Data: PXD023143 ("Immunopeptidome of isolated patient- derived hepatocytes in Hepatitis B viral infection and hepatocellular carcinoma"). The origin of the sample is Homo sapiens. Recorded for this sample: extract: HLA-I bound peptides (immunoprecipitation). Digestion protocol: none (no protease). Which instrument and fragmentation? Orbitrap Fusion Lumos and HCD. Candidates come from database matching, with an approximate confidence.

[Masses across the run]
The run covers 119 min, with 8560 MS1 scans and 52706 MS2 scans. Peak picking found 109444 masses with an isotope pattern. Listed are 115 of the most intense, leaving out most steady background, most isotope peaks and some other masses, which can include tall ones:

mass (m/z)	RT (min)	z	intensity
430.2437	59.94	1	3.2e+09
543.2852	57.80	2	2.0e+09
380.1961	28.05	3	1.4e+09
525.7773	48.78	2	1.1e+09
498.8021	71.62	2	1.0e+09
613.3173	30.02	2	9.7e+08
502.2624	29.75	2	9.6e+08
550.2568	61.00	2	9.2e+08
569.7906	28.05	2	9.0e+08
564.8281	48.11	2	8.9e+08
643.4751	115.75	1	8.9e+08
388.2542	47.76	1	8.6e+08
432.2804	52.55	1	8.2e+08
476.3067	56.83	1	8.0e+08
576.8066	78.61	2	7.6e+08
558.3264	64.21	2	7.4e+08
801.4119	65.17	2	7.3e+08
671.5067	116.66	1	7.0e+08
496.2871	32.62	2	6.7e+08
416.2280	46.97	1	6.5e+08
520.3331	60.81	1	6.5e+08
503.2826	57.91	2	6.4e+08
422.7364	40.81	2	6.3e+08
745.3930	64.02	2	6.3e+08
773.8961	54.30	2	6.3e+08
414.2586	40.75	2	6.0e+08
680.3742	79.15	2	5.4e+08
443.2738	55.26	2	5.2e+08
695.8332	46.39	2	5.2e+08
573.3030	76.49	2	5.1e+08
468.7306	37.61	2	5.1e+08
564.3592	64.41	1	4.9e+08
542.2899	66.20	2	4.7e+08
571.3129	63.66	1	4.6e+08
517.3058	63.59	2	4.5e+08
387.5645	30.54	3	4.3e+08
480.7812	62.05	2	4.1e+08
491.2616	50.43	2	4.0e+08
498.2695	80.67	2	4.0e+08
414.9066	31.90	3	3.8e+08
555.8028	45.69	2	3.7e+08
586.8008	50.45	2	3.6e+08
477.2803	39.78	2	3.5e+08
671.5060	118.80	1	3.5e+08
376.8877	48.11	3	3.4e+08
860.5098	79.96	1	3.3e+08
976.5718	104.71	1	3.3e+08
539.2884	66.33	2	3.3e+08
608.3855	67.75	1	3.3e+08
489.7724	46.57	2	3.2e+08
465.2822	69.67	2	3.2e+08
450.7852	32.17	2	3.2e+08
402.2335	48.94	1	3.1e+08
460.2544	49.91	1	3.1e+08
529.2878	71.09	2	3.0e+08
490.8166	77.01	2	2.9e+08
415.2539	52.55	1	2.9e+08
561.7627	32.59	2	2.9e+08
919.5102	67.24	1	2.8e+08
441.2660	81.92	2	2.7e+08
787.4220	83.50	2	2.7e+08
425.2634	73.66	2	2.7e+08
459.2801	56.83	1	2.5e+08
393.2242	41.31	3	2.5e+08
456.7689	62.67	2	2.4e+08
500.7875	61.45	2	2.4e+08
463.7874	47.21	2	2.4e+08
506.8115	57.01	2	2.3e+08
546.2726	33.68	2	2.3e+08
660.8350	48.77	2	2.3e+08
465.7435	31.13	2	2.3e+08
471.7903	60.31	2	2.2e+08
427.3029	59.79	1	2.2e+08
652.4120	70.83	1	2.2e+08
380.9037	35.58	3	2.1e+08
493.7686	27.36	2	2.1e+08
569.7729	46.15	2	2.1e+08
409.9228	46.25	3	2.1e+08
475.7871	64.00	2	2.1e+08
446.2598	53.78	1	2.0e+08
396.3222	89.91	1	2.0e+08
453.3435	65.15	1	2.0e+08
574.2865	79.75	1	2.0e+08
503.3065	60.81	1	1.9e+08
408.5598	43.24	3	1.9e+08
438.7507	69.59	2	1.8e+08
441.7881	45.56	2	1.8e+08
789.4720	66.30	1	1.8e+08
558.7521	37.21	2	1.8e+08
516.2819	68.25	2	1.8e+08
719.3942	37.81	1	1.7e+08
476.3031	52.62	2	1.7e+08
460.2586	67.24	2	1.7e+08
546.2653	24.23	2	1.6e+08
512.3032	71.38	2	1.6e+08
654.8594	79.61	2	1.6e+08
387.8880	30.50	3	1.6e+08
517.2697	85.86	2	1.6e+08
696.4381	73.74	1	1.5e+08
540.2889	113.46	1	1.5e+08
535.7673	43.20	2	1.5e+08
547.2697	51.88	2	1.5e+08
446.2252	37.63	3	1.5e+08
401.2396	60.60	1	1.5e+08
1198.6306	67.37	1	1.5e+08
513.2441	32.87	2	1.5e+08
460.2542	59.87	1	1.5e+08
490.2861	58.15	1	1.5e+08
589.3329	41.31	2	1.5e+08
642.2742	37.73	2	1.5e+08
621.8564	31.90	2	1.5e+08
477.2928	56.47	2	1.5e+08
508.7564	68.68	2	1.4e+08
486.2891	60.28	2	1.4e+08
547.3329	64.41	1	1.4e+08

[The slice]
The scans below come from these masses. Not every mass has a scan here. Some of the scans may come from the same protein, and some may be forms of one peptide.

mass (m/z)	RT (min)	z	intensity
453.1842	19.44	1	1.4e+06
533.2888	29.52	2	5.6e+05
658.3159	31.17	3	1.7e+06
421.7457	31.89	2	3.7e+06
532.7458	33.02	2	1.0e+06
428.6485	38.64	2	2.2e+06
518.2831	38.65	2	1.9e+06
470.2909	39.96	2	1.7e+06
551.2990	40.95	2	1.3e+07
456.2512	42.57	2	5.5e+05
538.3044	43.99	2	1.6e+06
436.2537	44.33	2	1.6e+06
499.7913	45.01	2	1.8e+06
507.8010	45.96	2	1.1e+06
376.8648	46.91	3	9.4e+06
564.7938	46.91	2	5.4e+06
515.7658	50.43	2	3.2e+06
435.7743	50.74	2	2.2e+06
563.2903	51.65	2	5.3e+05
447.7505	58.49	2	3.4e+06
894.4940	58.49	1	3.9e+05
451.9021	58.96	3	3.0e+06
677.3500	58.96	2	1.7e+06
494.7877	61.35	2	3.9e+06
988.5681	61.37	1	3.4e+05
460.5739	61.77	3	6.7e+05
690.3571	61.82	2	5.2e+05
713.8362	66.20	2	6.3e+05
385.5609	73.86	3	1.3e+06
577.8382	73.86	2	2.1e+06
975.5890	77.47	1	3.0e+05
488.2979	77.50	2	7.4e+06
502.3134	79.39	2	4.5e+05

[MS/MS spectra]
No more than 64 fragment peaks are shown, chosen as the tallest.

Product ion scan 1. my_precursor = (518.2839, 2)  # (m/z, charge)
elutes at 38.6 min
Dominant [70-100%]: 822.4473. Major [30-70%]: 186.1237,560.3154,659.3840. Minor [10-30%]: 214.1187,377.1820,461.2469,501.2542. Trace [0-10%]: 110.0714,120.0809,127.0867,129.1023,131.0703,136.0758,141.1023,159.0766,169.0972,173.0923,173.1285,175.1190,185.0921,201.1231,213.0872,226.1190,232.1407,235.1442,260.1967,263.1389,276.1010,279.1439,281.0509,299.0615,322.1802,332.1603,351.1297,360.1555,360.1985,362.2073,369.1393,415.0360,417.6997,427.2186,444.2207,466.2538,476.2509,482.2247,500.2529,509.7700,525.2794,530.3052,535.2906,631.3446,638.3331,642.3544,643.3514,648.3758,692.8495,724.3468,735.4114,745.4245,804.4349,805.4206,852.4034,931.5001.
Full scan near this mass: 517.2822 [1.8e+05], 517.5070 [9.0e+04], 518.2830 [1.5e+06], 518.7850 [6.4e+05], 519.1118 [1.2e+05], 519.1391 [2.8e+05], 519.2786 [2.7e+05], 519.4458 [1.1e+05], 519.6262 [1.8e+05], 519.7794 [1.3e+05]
Fragment annotation: 175.12 is y1+, 232.14 is y2+, 360.20 is y3+, 461.25 is y4+, 560.32 is y5+, 659.38 is y6+, 822.45 is y7+, 214.12 is b2+, 377.18 is b3+, 476.25 is b4+, 444.22 is y4-NH3+, 642.35 is y6-NH3+, 805.42 is y7-NH3+, 360.16 is b3-NH3+, 186.12 is a2+, 509.77 is p-NH3++, 173.13 is VT-CO internal, 201.12 is VT internal, 235.14 is VY-CO internal, 263.14 is VY internal, 362.21 is VYV internal, 136.08 is Imm-Y
Match: NVYVVTQGR
Estimated probability: 0.99

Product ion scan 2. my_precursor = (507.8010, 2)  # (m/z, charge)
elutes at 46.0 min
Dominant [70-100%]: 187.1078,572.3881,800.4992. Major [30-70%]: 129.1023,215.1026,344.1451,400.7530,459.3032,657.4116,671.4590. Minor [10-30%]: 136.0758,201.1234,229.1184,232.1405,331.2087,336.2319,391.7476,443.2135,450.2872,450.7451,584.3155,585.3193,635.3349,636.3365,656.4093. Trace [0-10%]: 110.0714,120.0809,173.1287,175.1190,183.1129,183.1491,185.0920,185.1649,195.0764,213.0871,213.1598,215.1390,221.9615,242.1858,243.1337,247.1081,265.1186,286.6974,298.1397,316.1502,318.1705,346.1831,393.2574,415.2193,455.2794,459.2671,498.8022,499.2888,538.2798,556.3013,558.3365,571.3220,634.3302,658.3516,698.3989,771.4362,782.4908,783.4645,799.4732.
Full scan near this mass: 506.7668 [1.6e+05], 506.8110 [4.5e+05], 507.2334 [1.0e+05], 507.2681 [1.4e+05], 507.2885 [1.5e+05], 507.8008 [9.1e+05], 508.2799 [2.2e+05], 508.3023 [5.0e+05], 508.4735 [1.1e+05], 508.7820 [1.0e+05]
Fragment annotation: 175.12 is y1+, 232.14 is y2+, 331.21 is y3+, 459.30 is y4+, 572.39 is y5+, 286.70 is y5++, 671.46 is y6+, 336.23 is y6++, 800.50 is y7+, 400.75 is y7++, 450.29 is y8++, 215.10 is b2+, 344.15 is b3+, 443.21 is b4+, 556.30 is b5+, 783.46 is b7+, 782.49 is y7-H2O+, 391.75 is y7-H2O++, 187.11 is a2+, 316.15 is a3+, 415.22 is a4+, 499.29 is p-NH3++, 185.16 is VL-CO internal, 201.12 is VE-CO internal, 213.16 is VL internal, 229.12 is VE internal, 242.19 is LK internal
Match: DVEVLKVGR
Estimated probability: 0.99

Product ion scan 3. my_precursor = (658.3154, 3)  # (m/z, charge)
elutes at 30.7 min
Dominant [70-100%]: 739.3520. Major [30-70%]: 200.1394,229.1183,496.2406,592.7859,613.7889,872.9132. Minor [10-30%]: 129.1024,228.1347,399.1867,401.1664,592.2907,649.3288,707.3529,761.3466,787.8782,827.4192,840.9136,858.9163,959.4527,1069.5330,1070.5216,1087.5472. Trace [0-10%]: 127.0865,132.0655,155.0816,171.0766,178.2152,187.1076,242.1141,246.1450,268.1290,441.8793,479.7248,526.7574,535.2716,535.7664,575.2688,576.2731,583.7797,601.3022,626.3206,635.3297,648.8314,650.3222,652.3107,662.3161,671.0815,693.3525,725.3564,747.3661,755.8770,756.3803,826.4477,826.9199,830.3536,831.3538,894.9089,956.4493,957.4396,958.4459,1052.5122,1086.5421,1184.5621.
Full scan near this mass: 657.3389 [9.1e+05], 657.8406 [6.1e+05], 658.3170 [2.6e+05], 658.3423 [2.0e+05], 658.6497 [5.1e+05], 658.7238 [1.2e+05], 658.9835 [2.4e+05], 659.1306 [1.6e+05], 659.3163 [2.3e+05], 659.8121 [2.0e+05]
Fragment annotation: nothing assigned
Match: unidentified

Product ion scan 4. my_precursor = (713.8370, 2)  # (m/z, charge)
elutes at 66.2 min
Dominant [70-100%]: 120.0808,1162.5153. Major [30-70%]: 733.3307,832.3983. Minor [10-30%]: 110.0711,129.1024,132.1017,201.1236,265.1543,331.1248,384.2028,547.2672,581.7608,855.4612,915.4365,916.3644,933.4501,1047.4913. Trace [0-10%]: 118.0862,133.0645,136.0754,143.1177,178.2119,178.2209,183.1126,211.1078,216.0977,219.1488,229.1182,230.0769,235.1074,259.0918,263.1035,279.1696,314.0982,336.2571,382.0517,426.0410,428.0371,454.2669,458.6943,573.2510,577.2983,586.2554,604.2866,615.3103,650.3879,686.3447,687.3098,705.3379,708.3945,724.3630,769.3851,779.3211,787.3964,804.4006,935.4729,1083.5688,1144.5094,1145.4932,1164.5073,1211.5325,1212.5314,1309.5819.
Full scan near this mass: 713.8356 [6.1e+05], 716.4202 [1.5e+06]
Fragment annotation: 118.09 is y1+, 265.15 is y2+, 384.20 is b3+, 547.27 is b4+, 604.29 is b5+, 733.33 is b6+, 832.40 is b7+, 933.45 is b8+, 1047.49 is b9+, 1162.52 is b10+, 581.76 is b10++, 1309.58 is b11+, 915.44 is b8-H2O+, 1144.51 is b10-H2O+, 1145.49 is b10-NH3+, 573.25 is b10-NH3++, 219.15 is a2+, 705.34 is a6+, 804.40 is a7+, 183.11 is VT-H2O internal, 201.12 is VT internal, 211.11 is EV-H2O internal, 216.10 is TN internal, 229.12 is EV internal, 230.08 is ND internal, 235.11 is DF-CO internal, 263.10 is DF internal, 331.12 is TND internal, 110.07 is Imm-H, 120.08 is Imm-F, 136.08 is Imm-Y
Match: FVHYGEVTNDFV
Estimated probability: 0.99

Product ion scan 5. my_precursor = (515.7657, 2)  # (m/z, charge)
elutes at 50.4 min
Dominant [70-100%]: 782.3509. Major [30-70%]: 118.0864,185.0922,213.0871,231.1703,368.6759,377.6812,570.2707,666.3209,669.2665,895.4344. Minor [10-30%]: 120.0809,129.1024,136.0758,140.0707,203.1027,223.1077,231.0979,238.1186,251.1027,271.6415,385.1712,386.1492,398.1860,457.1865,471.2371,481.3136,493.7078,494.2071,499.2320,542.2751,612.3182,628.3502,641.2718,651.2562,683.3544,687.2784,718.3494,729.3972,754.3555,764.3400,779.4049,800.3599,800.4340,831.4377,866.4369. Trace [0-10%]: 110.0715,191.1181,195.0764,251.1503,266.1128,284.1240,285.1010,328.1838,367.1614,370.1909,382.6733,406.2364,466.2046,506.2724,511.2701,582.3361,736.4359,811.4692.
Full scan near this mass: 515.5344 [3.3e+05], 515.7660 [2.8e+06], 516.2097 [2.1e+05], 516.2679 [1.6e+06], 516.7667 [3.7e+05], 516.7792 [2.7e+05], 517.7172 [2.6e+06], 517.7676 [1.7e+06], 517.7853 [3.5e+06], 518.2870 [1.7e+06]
Fragment annotation: 118.09 is y1+, 231.17 is y2+, 481.31 is y4+, 628.35 is y5+, 729.40 is y6+, 800.43 is y7+, 231.10 is b2+, 687.28 is b6+, 800.36 is b7+, 736.44 is y7-CH4SO+, 213.09 is b2-H2O+, 284.12 is b3-H2O+, 385.17 is b4-H2O+, 669.27 is b6-H2O+, 782.35 is b7-H2O+, 895.43 is b8-H2O+, 203.10 is a2+, 386.15 is TM(ox)H internal, 398.19 is M(ox)HI internal, 457.19 is ATM(ox)H internal, 499.23 is TM(ox)HI internal, 511.27 is M(ox)HIL internal, 110.07 is Imm-H
Match: ETATM(ox)HILV
Estimated probability: 0.99

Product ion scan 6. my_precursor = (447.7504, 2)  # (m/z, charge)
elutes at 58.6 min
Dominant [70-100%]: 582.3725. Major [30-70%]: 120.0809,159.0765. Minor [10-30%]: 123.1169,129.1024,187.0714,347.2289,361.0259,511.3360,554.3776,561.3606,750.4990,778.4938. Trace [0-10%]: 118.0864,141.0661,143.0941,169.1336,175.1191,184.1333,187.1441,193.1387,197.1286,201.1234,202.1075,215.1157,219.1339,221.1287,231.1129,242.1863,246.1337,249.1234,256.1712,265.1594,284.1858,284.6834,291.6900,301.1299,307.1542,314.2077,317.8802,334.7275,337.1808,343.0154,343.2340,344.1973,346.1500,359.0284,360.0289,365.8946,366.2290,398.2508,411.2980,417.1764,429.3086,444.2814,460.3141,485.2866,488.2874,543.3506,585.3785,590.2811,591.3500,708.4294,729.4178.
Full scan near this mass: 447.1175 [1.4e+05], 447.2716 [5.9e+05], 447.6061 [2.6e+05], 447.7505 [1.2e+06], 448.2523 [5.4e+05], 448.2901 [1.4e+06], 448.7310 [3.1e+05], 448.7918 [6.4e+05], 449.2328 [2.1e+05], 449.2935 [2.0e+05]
Fragment annotation: 118.09 is y1+, 219.13 is y2+, 347.23 is y3+, 460.31 is y4+, 561.36 is y5+, 708.43 is y6+, 187.07 is b2+, 201.12 is y2-H2O+, 543.35 is y5-H2O+, 417.18 is b4-H2O+, 159.08 is a2+, 343.23 is TIK internal, 444.28 is TIKT internal, 120.08 is Imm-F
Match: DAFTIKTV
Estimated probability: 0.99

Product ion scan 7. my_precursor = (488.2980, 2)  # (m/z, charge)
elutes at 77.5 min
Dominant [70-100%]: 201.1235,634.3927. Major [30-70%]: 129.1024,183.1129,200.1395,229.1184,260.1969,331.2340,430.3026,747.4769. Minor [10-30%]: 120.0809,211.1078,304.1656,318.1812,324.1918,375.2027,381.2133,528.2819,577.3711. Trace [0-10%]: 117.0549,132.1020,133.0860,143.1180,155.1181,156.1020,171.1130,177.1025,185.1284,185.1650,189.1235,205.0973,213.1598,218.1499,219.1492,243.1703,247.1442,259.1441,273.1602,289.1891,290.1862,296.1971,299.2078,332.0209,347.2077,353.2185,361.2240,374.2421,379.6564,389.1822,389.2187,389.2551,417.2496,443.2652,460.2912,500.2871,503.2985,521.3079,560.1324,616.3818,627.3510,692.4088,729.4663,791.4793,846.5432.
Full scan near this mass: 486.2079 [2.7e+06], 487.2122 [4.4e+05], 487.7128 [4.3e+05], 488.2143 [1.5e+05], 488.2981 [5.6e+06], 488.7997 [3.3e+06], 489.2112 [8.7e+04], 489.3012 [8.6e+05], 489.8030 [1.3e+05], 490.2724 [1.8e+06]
Fragment annotation: 132.10 is y1+, 260.20 is y2+, 331.23 is y3+, 430.30 is y4+, 577.37 is y5+, 289.19 is y5++, 634.39 is y6+, 747.48 is y7+, 374.24 is y7++, 846.54 is y8+, 229.12 is b2+, 243.17 is y2-NH3+, 211.11 is b2-H2O+, 324.19 is b3-H2O+, 381.21 is b4-H2O+, 528.28 is b5-H2O+, 627.35 is b6-H2O+, 201.12 is a2+, 143.12 is LG-CO internal, 171.11 is LG internal, 177.10 is GF-CO internal, 185.17 is VL-CO internal, 200.14 is AK internal, 205.10 is GF internal, 213.16 is VL internal, 219.15 is FV-CO internal, 247.14 is FV internal, 299.21 is VAK internal, 304.17 is GFV internal, 318.18 is LGF internal, 375.20 is GFVA internal, 417.25 is VLGF internal, 120.08 is Imm-F
Match: EVLGFVAKL
Estimated probability: 0.99

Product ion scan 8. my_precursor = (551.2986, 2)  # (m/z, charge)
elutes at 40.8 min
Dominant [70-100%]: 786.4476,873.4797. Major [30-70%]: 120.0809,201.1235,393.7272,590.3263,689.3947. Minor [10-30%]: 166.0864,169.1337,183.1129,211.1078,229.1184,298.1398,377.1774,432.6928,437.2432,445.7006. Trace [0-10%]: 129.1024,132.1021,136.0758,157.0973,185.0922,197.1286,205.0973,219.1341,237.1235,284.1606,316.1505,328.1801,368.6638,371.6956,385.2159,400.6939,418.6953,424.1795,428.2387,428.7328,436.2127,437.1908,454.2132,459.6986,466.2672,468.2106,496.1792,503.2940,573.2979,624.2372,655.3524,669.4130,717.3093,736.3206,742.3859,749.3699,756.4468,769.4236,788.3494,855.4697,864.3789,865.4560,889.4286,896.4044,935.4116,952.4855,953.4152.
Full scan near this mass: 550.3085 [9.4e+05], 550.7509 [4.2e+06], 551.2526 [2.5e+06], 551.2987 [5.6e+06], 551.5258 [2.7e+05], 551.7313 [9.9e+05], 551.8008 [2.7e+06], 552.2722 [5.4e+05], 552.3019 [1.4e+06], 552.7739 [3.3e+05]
Fragment annotation: 132.10 is y1+, 219.13 is y2+, 503.29 is y4+, 590.33 is y5+, 689.39 is y6+, 786.45 is y7+, 393.73 is y7++, 873.48 is y8+, 437.24 is y8++, 229.12 is b2+, 316.15 is b3+, 573.30 is y5-NH3+, 769.42 is y7-NH3+, 385.22 is y7-NH3++, 855.47 is y8-H2O+, 428.24 is y8-H2O++, 428.73 is y8-NH3++, 211.11 is b2-H2O+, 298.14 is b3-H2O+, 865.46 is b8-H2O+, 952.49 is b9-H2O+, 201.12 is a2+, 157.10 is SP-CO internal, 169.13 is PV-CO internal, 185.09 is SP internal, 197.13 is PV internal, 284.16 is VSP internal, 655.35 is PVSRQS internal
Match: EVSPVSRQSI
Estimated probability: 0.99
Likely co-fragmented peptide: FGM(ox)NRNQAF (2+), giving 166.09 is y1+, 205.10 is b2+, 237.12 is y2+, 736.32 is b6+, 749.37 is y6+, 864.38 is b7+, 896.40 is y7+, 935.41 is b8+

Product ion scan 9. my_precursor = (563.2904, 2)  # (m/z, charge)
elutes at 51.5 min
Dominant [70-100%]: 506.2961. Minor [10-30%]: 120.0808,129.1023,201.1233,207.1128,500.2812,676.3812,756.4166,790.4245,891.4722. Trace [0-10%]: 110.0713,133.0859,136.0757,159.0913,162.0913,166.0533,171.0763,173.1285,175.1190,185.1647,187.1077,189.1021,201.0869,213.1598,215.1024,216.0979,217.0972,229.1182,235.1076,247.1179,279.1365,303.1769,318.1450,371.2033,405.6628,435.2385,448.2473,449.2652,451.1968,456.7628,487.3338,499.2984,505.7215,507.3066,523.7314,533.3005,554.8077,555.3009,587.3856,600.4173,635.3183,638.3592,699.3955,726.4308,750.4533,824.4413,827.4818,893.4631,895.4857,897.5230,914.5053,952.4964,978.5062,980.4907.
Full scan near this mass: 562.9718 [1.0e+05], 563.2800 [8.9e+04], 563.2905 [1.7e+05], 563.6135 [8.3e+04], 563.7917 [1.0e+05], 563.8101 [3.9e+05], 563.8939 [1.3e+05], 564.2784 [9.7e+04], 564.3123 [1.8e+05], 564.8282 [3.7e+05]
Fragment annotation: 166.05 is y1+, 279.14 is y2+, 435.24 is y3+, 676.38 is y5+, 790.42 is y6+, 891.47 is y7+, 978.51 is y8+, 235.11 is b2+, 499.30 is y4-CH4SO+, 726.43 is y6-CH4SO+, 914.51 is y8-CH4SO+, 217.10 is b2-H2O+, 318.15 is b3-H2O+, 207.11 is a2+, 120.08 is Imm-F
Match: FSTNLQRLM(ox)
Estimated probability: 0.99

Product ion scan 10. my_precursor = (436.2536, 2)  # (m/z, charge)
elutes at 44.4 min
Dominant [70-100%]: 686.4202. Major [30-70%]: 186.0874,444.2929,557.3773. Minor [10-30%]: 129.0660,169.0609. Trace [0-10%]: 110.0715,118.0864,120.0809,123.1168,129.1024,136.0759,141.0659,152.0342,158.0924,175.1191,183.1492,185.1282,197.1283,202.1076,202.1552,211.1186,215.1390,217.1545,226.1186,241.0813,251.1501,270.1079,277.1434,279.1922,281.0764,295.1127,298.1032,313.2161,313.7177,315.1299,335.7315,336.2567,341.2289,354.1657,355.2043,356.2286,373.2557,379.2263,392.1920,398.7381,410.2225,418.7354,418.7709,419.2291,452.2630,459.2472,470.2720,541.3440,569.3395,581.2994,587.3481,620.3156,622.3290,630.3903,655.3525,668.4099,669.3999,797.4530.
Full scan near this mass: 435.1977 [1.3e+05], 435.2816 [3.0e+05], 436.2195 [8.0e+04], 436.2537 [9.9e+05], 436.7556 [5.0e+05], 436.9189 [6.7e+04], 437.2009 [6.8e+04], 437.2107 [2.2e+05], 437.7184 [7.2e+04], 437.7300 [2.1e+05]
Fragment annotation: 118.09 is y1+, 217.15 is y2+, 373.26 is y3+, 444.29 is y4+, 557.38 is y5+, 279.19 is y5++, 686.42 is y6+, 186.09 is b2+, 315.13 is b3+, 655.35 is b6+, 356.23 is y3-NH3+, 668.41 is y6-H2O+, 669.40 is y6-NH3+, 797.45 is y7-NH3+, 398.74 is y7-H2O++, 169.06 is b2-NH3+, 298.10 is b3-NH3+, 158.09 is a2+, 185.13 is LA internal, 341.23 is LAR internal, 470.27 is ELAR internal
Match: GQELARVV
Estimated probability: 0.99

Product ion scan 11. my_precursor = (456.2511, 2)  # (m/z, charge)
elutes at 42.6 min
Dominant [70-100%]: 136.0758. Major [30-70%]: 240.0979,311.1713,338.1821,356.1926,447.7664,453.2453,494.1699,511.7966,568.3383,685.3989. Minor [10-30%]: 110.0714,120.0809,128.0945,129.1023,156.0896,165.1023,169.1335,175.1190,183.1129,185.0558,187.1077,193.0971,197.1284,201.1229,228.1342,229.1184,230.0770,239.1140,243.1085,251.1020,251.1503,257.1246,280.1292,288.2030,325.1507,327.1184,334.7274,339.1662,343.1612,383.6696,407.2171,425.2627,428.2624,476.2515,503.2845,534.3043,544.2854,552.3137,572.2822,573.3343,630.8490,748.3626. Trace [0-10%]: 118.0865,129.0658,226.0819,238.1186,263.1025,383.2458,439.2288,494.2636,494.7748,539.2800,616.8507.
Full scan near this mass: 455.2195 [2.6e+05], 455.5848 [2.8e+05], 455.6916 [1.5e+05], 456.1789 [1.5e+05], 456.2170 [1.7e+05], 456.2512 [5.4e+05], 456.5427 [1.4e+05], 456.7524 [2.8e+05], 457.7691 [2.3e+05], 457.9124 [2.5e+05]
Fragment annotation: 118.09 is y1+, 257.12 is b2+, 356.19 is b3+, 453.25 is b4+, 552.31 is b5+, 228.13 is y2-H2O+, 229.12 is y2-NH3+, 343.16 is y3-NH3+, 539.28 is y5-NH3+, 239.11 is b2-H2O+, 240.10 is b2-NH3+, 338.18 is b3-H2O+, 339.17 is b3-NH3+, 534.30 is b5-H2O+, 311.17 is PVN internal, 439.23 is PVNQ internal
Match: QQVPVNQV
Estimated probability: 0.99

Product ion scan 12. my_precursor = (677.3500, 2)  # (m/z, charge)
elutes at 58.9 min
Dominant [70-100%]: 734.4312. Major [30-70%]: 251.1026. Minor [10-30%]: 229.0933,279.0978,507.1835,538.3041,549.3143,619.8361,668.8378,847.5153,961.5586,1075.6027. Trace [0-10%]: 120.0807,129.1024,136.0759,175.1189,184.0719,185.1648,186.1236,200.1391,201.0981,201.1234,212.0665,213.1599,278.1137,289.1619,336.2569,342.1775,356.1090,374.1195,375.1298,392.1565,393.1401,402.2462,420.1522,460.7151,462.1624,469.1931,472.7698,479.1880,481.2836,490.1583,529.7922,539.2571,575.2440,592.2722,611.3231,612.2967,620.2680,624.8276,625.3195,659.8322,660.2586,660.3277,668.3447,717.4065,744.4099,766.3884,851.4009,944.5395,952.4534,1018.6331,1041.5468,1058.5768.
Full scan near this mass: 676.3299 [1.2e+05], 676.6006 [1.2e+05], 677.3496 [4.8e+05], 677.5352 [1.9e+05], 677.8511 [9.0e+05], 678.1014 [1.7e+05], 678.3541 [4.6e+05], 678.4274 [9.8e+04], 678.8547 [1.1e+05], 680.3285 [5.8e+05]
Fragment annotation: 175.12 is y1+, 289.16 is y2+, 402.25 is y3+, 549.31 is y4+, 734.43 is y6+, 847.52 is y7+, 961.56 is y8+, 481.28 is y8++, 1075.60 is y9+, 538.30 is y9++, 619.84 is y10++, 279.10 is b2+, 393.14 is b3+, 507.18 is b4+, 620.27 is b5+, 952.45 is b8+, 717.41 is y6-NH3+, 944.54 is y8-NH3+, 472.77 is y8-NH3++, 1058.58 is y9-NH3+, 529.79 is y9-NH3++, 611.32 is y10-NH3++, 375.13 is b3-H2O+, 490.16 is b4-NH3+, 660.26 is b6-NH3+, 251.10 is a2+, 479.19 is a4+, 592.27 is a5+, 668.34 is p-H2O++, 668.84 is p-NH3++, 186.12 is GK internal, 201.10 is NN-CO internal, 229.09 is NN internal, 278.11 is YN internal, 342.18 is NNI internal, 392.16 is YNN internal, 120.08 is Imm-F, 136.08 is Imm-Y
Match: DYNNIGKFLNR
Estimated probability: 0.99

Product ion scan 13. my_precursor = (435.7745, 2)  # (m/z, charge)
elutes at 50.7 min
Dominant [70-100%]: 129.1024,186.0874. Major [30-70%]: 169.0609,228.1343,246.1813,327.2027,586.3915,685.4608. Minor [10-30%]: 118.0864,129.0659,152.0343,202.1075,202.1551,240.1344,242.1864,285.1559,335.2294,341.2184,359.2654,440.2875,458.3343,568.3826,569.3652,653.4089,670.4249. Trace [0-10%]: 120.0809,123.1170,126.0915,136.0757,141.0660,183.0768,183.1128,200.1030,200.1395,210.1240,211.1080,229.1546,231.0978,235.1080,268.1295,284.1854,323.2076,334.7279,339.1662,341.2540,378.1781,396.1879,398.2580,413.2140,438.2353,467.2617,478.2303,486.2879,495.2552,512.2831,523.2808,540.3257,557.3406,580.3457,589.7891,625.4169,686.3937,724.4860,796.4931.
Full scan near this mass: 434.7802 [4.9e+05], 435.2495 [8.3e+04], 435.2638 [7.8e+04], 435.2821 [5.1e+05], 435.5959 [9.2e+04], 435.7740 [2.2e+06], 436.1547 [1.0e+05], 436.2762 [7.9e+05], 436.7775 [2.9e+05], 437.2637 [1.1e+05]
Fragment annotation: 118.09 is y1+, 246.18 is y2+, 359.27 is y3+, 458.33 is y4+, 586.39 is y5+, 685.46 is y6+, 186.09 is b2+, 285.16 is b3+, 413.21 is b4+, 512.28 is b5+, 229.15 is y2-NH3+, 341.25 is y3-H2O+, 569.37 is y5-NH3+, 796.49 is y7-NH3+, 169.06 is b2-NH3+, 268.13 is b3-NH3+, 396.19 is b4-NH3+, 495.26 is b5-NH3+, 200.14 is QV-CO internal, 228.13 is QV internal, 242.19 is LK internal, 327.20 is VQV internal, 341.22 is QVL internal, 440.29 is VQVL internal
Match: GQVQVLKV
Estimated probability: 0.99

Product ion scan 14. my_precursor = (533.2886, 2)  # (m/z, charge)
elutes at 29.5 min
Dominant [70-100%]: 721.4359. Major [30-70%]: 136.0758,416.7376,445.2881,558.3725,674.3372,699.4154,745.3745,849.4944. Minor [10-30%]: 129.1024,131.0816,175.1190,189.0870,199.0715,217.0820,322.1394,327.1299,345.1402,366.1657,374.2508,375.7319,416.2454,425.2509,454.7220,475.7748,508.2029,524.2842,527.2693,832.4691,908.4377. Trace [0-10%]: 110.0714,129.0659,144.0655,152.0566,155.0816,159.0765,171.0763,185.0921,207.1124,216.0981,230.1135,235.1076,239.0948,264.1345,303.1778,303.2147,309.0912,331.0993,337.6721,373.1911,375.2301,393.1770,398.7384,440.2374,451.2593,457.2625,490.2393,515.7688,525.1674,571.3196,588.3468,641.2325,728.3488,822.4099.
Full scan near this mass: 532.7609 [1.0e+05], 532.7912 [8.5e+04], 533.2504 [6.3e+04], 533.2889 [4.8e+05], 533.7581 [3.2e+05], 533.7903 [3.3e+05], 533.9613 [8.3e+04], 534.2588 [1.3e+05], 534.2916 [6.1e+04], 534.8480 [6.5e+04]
Fragment annotation: 175.12 is y1+, 303.21 is y2+, 374.25 is y3+, 445.29 is y4+, 558.37 is y5+, 721.44 is y6+, 849.49 is y7+, 425.25 is y7++, 475.77 is y8++, 217.08 is b2+, 345.14 is b3+, 508.20 is b4+, 832.47 is y7-NH3+, 416.74 is y7-NH3++, 199.07 is b2-H2O+, 327.13 is b3-H2O+, 189.09 is a2+, 524.28 is p-H2O++, 230.11 is TQ internal, 393.18 is TQY internal, 136.08 is Imm-Y
Match: DTQYLAAKR
Estimated probability: 0.99

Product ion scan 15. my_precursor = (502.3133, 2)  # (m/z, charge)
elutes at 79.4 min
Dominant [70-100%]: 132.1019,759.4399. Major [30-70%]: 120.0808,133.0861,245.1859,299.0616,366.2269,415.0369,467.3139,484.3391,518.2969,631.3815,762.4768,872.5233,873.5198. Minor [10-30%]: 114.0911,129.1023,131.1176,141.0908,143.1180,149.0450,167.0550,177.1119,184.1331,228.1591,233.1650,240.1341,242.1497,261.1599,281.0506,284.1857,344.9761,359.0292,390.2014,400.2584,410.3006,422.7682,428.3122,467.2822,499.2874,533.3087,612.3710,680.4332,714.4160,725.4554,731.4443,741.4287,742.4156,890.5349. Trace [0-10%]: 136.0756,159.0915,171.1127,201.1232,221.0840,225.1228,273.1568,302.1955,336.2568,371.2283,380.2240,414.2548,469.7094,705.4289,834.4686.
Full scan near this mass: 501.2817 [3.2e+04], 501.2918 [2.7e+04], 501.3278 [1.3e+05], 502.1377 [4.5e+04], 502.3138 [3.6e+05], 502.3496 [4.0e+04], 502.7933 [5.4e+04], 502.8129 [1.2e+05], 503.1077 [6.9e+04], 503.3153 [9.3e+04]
Fragment annotation: 132.10 is y1+, 245.19 is y2+, 762.48 is y6+, 890.53 is y7+, 242.15 is b2+, 499.29 is b4+, 612.37 is b5+, 759.44 is b6+, 380.22 is b6++, 872.52 is b7+, 114.09 is y1-H2O+, 225.12 is b2-NH3+, 741.43 is b6-H2O+, 742.42 is b6-NH3+, 731.44 is a6+, 371.23 is KEL internal, 390.20 is ELF internal, 518.30 is KELF internal, 120.08 is Imm-F, 873.52 is b7+ M+1
Match: LQKELFLI
Estimated probability: 0.99

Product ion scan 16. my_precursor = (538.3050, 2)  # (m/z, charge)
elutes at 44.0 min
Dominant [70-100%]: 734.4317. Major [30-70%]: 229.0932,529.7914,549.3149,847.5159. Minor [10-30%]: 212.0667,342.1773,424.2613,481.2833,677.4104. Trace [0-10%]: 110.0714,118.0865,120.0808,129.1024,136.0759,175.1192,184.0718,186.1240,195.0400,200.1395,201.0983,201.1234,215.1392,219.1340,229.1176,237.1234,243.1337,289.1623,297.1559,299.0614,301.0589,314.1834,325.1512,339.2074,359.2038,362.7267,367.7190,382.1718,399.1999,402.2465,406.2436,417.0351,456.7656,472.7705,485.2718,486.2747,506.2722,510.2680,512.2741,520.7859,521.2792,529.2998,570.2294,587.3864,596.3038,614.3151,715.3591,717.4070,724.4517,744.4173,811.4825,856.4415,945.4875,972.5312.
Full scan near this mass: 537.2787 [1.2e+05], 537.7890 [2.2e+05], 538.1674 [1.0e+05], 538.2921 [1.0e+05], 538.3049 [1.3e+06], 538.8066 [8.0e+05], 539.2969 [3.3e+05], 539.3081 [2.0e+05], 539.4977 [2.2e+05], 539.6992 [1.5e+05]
Compared with scan 12, the neutral mass is about 278.09 Da lighter. The peaks in common include scan 12's y1+, y2+, y3+, y4+, y6+, y7+ and y8++. Moved by the same mass: scan 12's b4+ to 229.09 (b2+ here), b5+ to 342.18 (b3+ here).
Fragment annotation: 175.12 is y1+, 289.16 is y2+, 402.25 is y3+, 549.31 is y4+, 677.41 is y5+, 339.21 is y5++, 734.43 is y6+, 367.72 is y6++, 847.52 is y7+, 424.26 is y7++, 481.28 is y8++, 229.09 is b2+, 342.18 is b3+, 399.20 is b4+, 717.41 is y6-NH3+, 359.20 is y6-NH3++, 472.77 is y8-NH3++, 212.07 is b2-NH3+, 325.15 is b3-NH3+, 382.17 is b4-NH3+, 510.27 is b5-NH3+, 201.10 is a2+, 314.18 is a3+, 529.30 is p-H2O++, 529.79 is p-NH3++, 186.12 is GK internal, 120.08 is Imm-F
Match: NNIGKFLNR
Estimated probability: 0.99

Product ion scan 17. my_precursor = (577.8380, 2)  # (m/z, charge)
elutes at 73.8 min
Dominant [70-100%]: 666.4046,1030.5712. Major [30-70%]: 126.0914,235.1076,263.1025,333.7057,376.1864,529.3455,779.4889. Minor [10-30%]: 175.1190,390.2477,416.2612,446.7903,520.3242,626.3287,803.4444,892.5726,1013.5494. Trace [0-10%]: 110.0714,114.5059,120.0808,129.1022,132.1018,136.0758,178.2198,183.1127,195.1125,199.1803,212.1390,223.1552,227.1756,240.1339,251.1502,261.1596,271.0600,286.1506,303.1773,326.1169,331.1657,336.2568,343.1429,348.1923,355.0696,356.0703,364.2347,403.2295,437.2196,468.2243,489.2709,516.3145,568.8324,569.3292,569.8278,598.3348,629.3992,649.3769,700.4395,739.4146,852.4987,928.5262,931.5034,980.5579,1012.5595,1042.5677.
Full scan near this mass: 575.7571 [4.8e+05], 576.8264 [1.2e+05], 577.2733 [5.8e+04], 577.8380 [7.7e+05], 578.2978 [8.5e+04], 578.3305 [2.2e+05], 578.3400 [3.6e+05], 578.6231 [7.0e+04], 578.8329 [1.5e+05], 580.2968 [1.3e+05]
Fragment annotation: 175.12 is y1+, 303.18 is y2+, 416.26 is y3+, 529.35 is y4+, 666.40 is y5+, 333.71 is y5++, 779.49 is y6+, 390.25 is y6++, 892.57 is y7+, 446.79 is y7++, 520.32 is y8++, 263.10 is b2+, 376.19 is b3+, 489.27 is b4+, 626.33 is b5+, 739.41 is b6+, 852.50 is b7+, 980.56 is b8+, 286.15 is y2-NH3+, 649.38 is y5-NH3+, 235.11 is a2+, 348.19 is a3+, 598.33 is a5+, 568.83 is p-H2O++, 569.33 is p-NH3++, 199.18 is LL-CO internal, 223.16 is LH-CO internal, 227.18 is LL internal, 251.15 is LH internal, 261.16 is FL internal, 364.23 is LLH internal, 110.07 is Imm-H, 120.08 is Imm-F, 569.83 is p-NH3++ M+1
Match: DFLLHIIQR
Estimated probability: 0.99

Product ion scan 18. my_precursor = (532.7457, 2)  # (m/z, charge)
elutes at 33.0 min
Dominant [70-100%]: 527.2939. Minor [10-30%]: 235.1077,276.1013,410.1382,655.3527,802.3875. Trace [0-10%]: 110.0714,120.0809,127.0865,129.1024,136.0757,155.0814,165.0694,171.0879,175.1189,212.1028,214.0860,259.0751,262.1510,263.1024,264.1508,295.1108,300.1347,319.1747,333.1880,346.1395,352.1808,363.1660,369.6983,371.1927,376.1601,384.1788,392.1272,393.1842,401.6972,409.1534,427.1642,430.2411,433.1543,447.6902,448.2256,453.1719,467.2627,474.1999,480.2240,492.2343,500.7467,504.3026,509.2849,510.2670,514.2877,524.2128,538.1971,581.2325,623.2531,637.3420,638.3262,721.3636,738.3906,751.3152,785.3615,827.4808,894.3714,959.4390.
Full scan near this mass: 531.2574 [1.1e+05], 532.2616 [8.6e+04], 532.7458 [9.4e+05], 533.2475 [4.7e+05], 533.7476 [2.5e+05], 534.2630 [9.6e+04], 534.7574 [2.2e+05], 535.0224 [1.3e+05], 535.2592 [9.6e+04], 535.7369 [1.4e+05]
Fragment annotation: 175.12 is y1+, 262.15 is y2+, 333.19 is y3+, 430.24 is y4+, 527.29 is y5+, 264.15 is y5++, 655.35 is y6+, 802.39 is y7+, 401.70 is y7++, 263.10 is b2+, 410.14 is b3+, 538.20 is b4+, 509.28 is y5-H2O+, 510.27 is y5-NH3+, 637.34 is y6-H2O+, 638.33 is y6-NH3+, 319.17 is y6-H2O++, 738.39 is y7-CH4SO+, 785.36 is y7-NH3+, 369.70 is y7-CH4SO++, 393.18 is y7-NH3++, 346.14 is b3-CH4SO+, 392.13 is b3-H2O+, 474.20 is b4-CH4SO+, 235.11 is a2+, 500.75 is p-CH4SO++, 276.10 is M(ox)Q internal, 295.11 is FM(ox) internal, 120.08 is Imm-F
Match: DFM(ox)QPPASR
Estimated probability: 0.99

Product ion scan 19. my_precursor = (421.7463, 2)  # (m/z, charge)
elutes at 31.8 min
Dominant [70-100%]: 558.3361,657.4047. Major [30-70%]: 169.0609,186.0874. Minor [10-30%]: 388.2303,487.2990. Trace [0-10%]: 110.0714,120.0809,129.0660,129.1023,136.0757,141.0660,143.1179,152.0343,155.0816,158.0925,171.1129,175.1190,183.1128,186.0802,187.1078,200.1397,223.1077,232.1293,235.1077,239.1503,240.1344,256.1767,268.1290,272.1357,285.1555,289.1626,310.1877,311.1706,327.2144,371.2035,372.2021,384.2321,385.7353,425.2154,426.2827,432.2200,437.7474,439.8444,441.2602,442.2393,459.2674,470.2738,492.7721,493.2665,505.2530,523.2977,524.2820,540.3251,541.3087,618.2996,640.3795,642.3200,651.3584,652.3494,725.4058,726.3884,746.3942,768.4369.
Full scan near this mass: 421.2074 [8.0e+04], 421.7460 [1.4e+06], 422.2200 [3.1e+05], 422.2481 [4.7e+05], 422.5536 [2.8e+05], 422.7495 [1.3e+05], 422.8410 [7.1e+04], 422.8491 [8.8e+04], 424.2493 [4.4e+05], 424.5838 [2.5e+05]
Fragment annotation: 232.13 is y2+, 388.23 is y3+, 487.30 is y4+, 558.34 is y5+, 657.40 is y6+, 186.09 is b2+, 285.16 is b3+, 725.41 is b7+, 371.20 is y3-NH3+, 470.27 is y4-NH3+, 541.31 is y5-NH3+, 640.38 is y6-NH3+, 768.44 is y7-NH3+, 169.06 is b2-NH3+, 268.13 is b3-NH3+, 158.09 is a2+, 143.12 is VA-CO internal, 171.11 is VA internal, 256.18 is VR internal, 327.21 is AVR internal, 426.28 is VAVR internal, 441.26 is AVRN internal
Match: GQVAVRNV
Estimated probability: 0.99

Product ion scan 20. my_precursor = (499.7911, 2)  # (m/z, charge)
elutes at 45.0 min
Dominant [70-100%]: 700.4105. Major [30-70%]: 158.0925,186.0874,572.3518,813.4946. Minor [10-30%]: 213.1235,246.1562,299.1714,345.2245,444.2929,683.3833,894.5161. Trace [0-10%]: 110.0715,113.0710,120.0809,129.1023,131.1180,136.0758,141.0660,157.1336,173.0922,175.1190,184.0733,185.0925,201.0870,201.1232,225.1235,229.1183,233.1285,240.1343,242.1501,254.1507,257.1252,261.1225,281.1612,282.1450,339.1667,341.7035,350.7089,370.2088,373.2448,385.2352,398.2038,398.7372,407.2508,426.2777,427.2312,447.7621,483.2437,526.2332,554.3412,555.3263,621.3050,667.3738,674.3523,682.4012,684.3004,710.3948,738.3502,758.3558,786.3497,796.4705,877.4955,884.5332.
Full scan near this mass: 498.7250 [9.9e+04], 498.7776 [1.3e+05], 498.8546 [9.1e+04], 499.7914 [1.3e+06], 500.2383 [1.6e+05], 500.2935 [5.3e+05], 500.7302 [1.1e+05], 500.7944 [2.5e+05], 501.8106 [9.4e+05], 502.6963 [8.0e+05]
Fragment annotation: 175.12 is y1+, 246.16 is y2+, 345.22 is y3+, 444.29 is y4+, 572.35 is y5+, 700.41 is y6+, 350.71 is y6++, 813.49 is y7+, 407.25 is y7++, 884.53 is y8+, 186.09 is b2+, 299.17 is b3+, 427.23 is b4+, 555.33 is y5-NH3+, 683.38 is y6-NH3+, 796.47 is y7-NH3+, 398.74 is y7-NH3++, 281.16 is b3-H2O+, 282.15 is b3-NH3+, 158.09 is a2+, 242.15 is LQ internal, 257.13 is QQ internal, 370.21 is LQQ internal
Match: NALQQVVAR
Estimated probability: 0.99

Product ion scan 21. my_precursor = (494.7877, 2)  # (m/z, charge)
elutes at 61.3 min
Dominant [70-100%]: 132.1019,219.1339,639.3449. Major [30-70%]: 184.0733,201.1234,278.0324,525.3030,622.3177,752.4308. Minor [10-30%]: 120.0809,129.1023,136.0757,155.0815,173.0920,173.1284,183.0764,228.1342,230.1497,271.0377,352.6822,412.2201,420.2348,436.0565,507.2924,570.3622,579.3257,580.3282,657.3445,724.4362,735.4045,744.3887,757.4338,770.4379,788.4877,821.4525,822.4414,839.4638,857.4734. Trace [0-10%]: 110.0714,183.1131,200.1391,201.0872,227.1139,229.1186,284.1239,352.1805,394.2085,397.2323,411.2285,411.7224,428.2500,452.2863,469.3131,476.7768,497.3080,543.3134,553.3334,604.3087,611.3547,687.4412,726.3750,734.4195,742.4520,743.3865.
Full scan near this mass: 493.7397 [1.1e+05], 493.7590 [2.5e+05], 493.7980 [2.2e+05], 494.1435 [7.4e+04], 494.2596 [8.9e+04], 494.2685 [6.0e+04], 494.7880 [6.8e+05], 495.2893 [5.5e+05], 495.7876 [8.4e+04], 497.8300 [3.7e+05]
Fragment annotation: 132.10 is y1+, 219.13 is y2+, 687.44 is y6+, 788.49 is y7+, 201.09 is b2+, 543.31 is b5+, 770.44 is b7+, 857.47 is b8+, 201.12 is y2-H2O+, 428.25 is y4-H2O+, 183.08 is b2-H2O+, 284.12 is b3-H2O+, 412.22 is b4-H2O+, 525.30 is b5-H2O+, 639.34 is b6-H2O+, 752.43 is b7-H2O+, 839.46 is b8-H2O+, 420.23 is b8-H2O++, 173.09 is a2+, 200.14 is IN-CO internal, 228.13 is IN internal, 230.15 is TK internal, 469.31 is KINL internal
Match: EATKINLSL
Estimated probability: 0.99

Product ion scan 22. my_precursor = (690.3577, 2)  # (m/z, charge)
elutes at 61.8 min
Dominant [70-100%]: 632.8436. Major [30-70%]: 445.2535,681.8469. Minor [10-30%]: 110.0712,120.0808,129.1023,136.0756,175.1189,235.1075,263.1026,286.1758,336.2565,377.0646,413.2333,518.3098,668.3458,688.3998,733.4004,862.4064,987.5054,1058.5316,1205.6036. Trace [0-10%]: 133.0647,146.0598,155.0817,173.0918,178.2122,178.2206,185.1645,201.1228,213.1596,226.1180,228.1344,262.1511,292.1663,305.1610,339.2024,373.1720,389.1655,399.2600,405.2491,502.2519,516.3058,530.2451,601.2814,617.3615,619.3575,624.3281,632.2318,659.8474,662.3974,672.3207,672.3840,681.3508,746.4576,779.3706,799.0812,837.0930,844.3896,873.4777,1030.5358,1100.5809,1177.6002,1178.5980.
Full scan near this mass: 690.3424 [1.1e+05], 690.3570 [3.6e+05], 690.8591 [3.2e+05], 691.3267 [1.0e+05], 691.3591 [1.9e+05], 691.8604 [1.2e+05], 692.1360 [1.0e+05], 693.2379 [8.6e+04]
Fragment annotation: 175.12 is y1+, 518.31 is y4+, 619.36 is y5+, 733.40 is y6+, 445.25 is y7++, 632.84 is y10++, 263.10 is b2+, 862.41 is b7+, 1058.53 is b9+, 1205.60 is b10+, 305.16 is y2-NH3+, 987.51 is y8-NH3+, 1100.58 is y9-NH3+, 624.33 is y10-NH3++, 844.39 is b7-H2O+, 235.11 is a2+, 1030.54 is a9+, 1177.60 is a10+, 681.35 is p-H2O++, 681.85 is p-NH3++, 120.08 is Imm-F, 1178.60 is a10+ M+1
Match: DFLDRNTPVFR
Estimated probability: 0.99

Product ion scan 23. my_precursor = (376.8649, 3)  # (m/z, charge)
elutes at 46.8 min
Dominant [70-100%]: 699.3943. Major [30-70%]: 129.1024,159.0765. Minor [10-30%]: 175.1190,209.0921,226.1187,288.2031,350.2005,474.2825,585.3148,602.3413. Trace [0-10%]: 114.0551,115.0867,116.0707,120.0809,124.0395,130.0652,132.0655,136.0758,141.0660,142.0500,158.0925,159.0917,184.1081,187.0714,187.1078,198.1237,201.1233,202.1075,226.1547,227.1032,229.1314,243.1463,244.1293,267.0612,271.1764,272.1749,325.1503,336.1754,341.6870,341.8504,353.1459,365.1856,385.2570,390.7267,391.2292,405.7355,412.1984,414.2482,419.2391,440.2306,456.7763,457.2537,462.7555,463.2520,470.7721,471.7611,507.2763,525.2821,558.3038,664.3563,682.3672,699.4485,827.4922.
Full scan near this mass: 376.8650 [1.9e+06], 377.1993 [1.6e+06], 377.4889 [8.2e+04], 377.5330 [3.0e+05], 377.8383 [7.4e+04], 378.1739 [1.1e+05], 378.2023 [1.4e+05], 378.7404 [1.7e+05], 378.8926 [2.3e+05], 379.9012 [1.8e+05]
Fragment annotation: 175.12 is y1+, 288.20 is y2+, 474.28 is y3+, 602.34 is y4+, 699.39 is y5+, 350.20 is y5++, 827.49 is y6+, 414.25 is y6++, 471.76 is y7++, 507.28 is y8++, 187.07 is b2+, 158.09 is y1-NH3+, 271.18 is y2-NH3+, 457.25 is y3-NH3+, 229.13 is y3-NH3++, 585.31 is y4-NH3+, 682.37 is y5-NH3+, 341.69 is y5-NH3++, 405.74 is y6-NH3++, 462.76 is y7-H2O++, 463.25 is y7-NH3++, 159.08 is a2+, 198.12 is PQ-CO internal, 226.12 is PQ internal, 226.15 is KP internal, 244.13 is DK internal, 412.20 is PQW internal, 525.28 is PQWL internal, 159.09 is Imm-W
Match: DADKPQWLR
Estimated probability: 0.99

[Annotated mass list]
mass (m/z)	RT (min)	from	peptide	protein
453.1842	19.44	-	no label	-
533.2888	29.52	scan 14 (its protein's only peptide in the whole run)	DTQYLAAKR	CNDP1 (rests on one peptide)
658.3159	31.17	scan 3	no label	-
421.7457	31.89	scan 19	GQVAVRNV	UTP25
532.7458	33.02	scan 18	DFM(ox)QPPASR	MON2
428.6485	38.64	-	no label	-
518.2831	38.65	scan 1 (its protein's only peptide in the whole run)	NVYVVTQGR	GRB7 (rests on one peptide)
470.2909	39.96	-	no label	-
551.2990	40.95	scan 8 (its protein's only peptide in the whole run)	EVSPVSRQSI	EPS8L2 (rests on one peptide)
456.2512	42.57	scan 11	QQVPVNQV	RPL3
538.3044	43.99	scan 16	NNIGKFLNR	SBNO1
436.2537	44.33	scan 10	GQELARVV	INTS1
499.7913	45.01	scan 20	NALQQVVAR	GFPT1
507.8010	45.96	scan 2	DVEVLKVGR	INTS1
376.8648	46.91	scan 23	DADKPQWLR	MON2
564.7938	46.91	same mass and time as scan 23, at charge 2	DADKPQWLR	MON2
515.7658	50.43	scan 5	ETATM(ox)HILV	INTS1
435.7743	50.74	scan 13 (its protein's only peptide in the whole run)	GQVQVLKV	IPO11 (rests on one peptide)
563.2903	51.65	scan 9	FSTNLQRLM(ox)	INTS1
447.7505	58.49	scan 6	DAFTIKTV	IFIH1
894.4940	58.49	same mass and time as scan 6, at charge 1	DAFTIKTV	IFIH1
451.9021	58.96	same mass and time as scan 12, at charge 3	DYNNIGKFLNR	SBNO1
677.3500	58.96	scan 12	DYNNIGKFLNR	SBNO1
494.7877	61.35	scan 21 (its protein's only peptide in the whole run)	EATKINLSL	KIF3B (or a close relative) (rests on one peptide)
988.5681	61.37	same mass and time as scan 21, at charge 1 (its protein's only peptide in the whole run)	EATKINLSL	KIF3B (or a close relative) (rests on one peptide)
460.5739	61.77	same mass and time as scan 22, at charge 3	DFLDRNTPVFR	GFPT1 (or a close relative)
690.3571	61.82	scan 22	DFLDRNTPVFR	GFPT1 (or a close relative)
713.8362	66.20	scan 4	FVHYGEVTNDFV	RPL3
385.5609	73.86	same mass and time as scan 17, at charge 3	DFLLHIIQR	INTS1
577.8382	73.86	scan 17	DFLLHIIQR	INTS1
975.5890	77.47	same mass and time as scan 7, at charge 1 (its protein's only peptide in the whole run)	EVLGFVAKL	MAGEF1 (rests on one peptide)
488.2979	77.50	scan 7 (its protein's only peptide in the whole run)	EVLGFVAKL	MAGEF1 (rests on one peptide)
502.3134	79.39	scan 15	LQKELFLI	UTP25

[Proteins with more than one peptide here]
- Scans 2, 5, 9, 10 and 17: 5 peptides of Integrator complex subunit 1 (INTS1, Q8N201). These scans cover residues 690-698, 873-881, 1158-1166, 1385-1392 and 2084-2092 of its 2190 residues.
- Scans 4 and 11: 2 peptides of Large ribosomal subunit protein uL3 (RPL3, P39023). These scans cover residues 203-210 and 320-331 of its 403 residues.
- Scans 12 and 16: 2 peptides of Protein strawberry notch homolog 1 (SBNO1, A3KN83). These scans cover residues 1099-1109 of its 1393 residues.
- Scans 15 and 19: 2 peptides of U3 small nucleolar RNA-associated protein 25 homolog (UTP25, Q68CQ4). These scans cover residues 278-285 and 555-562 of its 756 residues.
- Scans 18 and 23: 2 peptides of Protein MON2 homolog (MON2, Q7Z3U7). These scans cover residues 344-352 and 1703-1711 of its 1717 residues.
- Scans 20 and 22: 2 peptides of Glutamine--fructose-6-phosphate aminotransferase [isomerizing] 1 (GFPT1, Q06210). These scans cover residues 421-431 and 622-630 of its 699 residues. 1 of the peptides could also come from a close relative.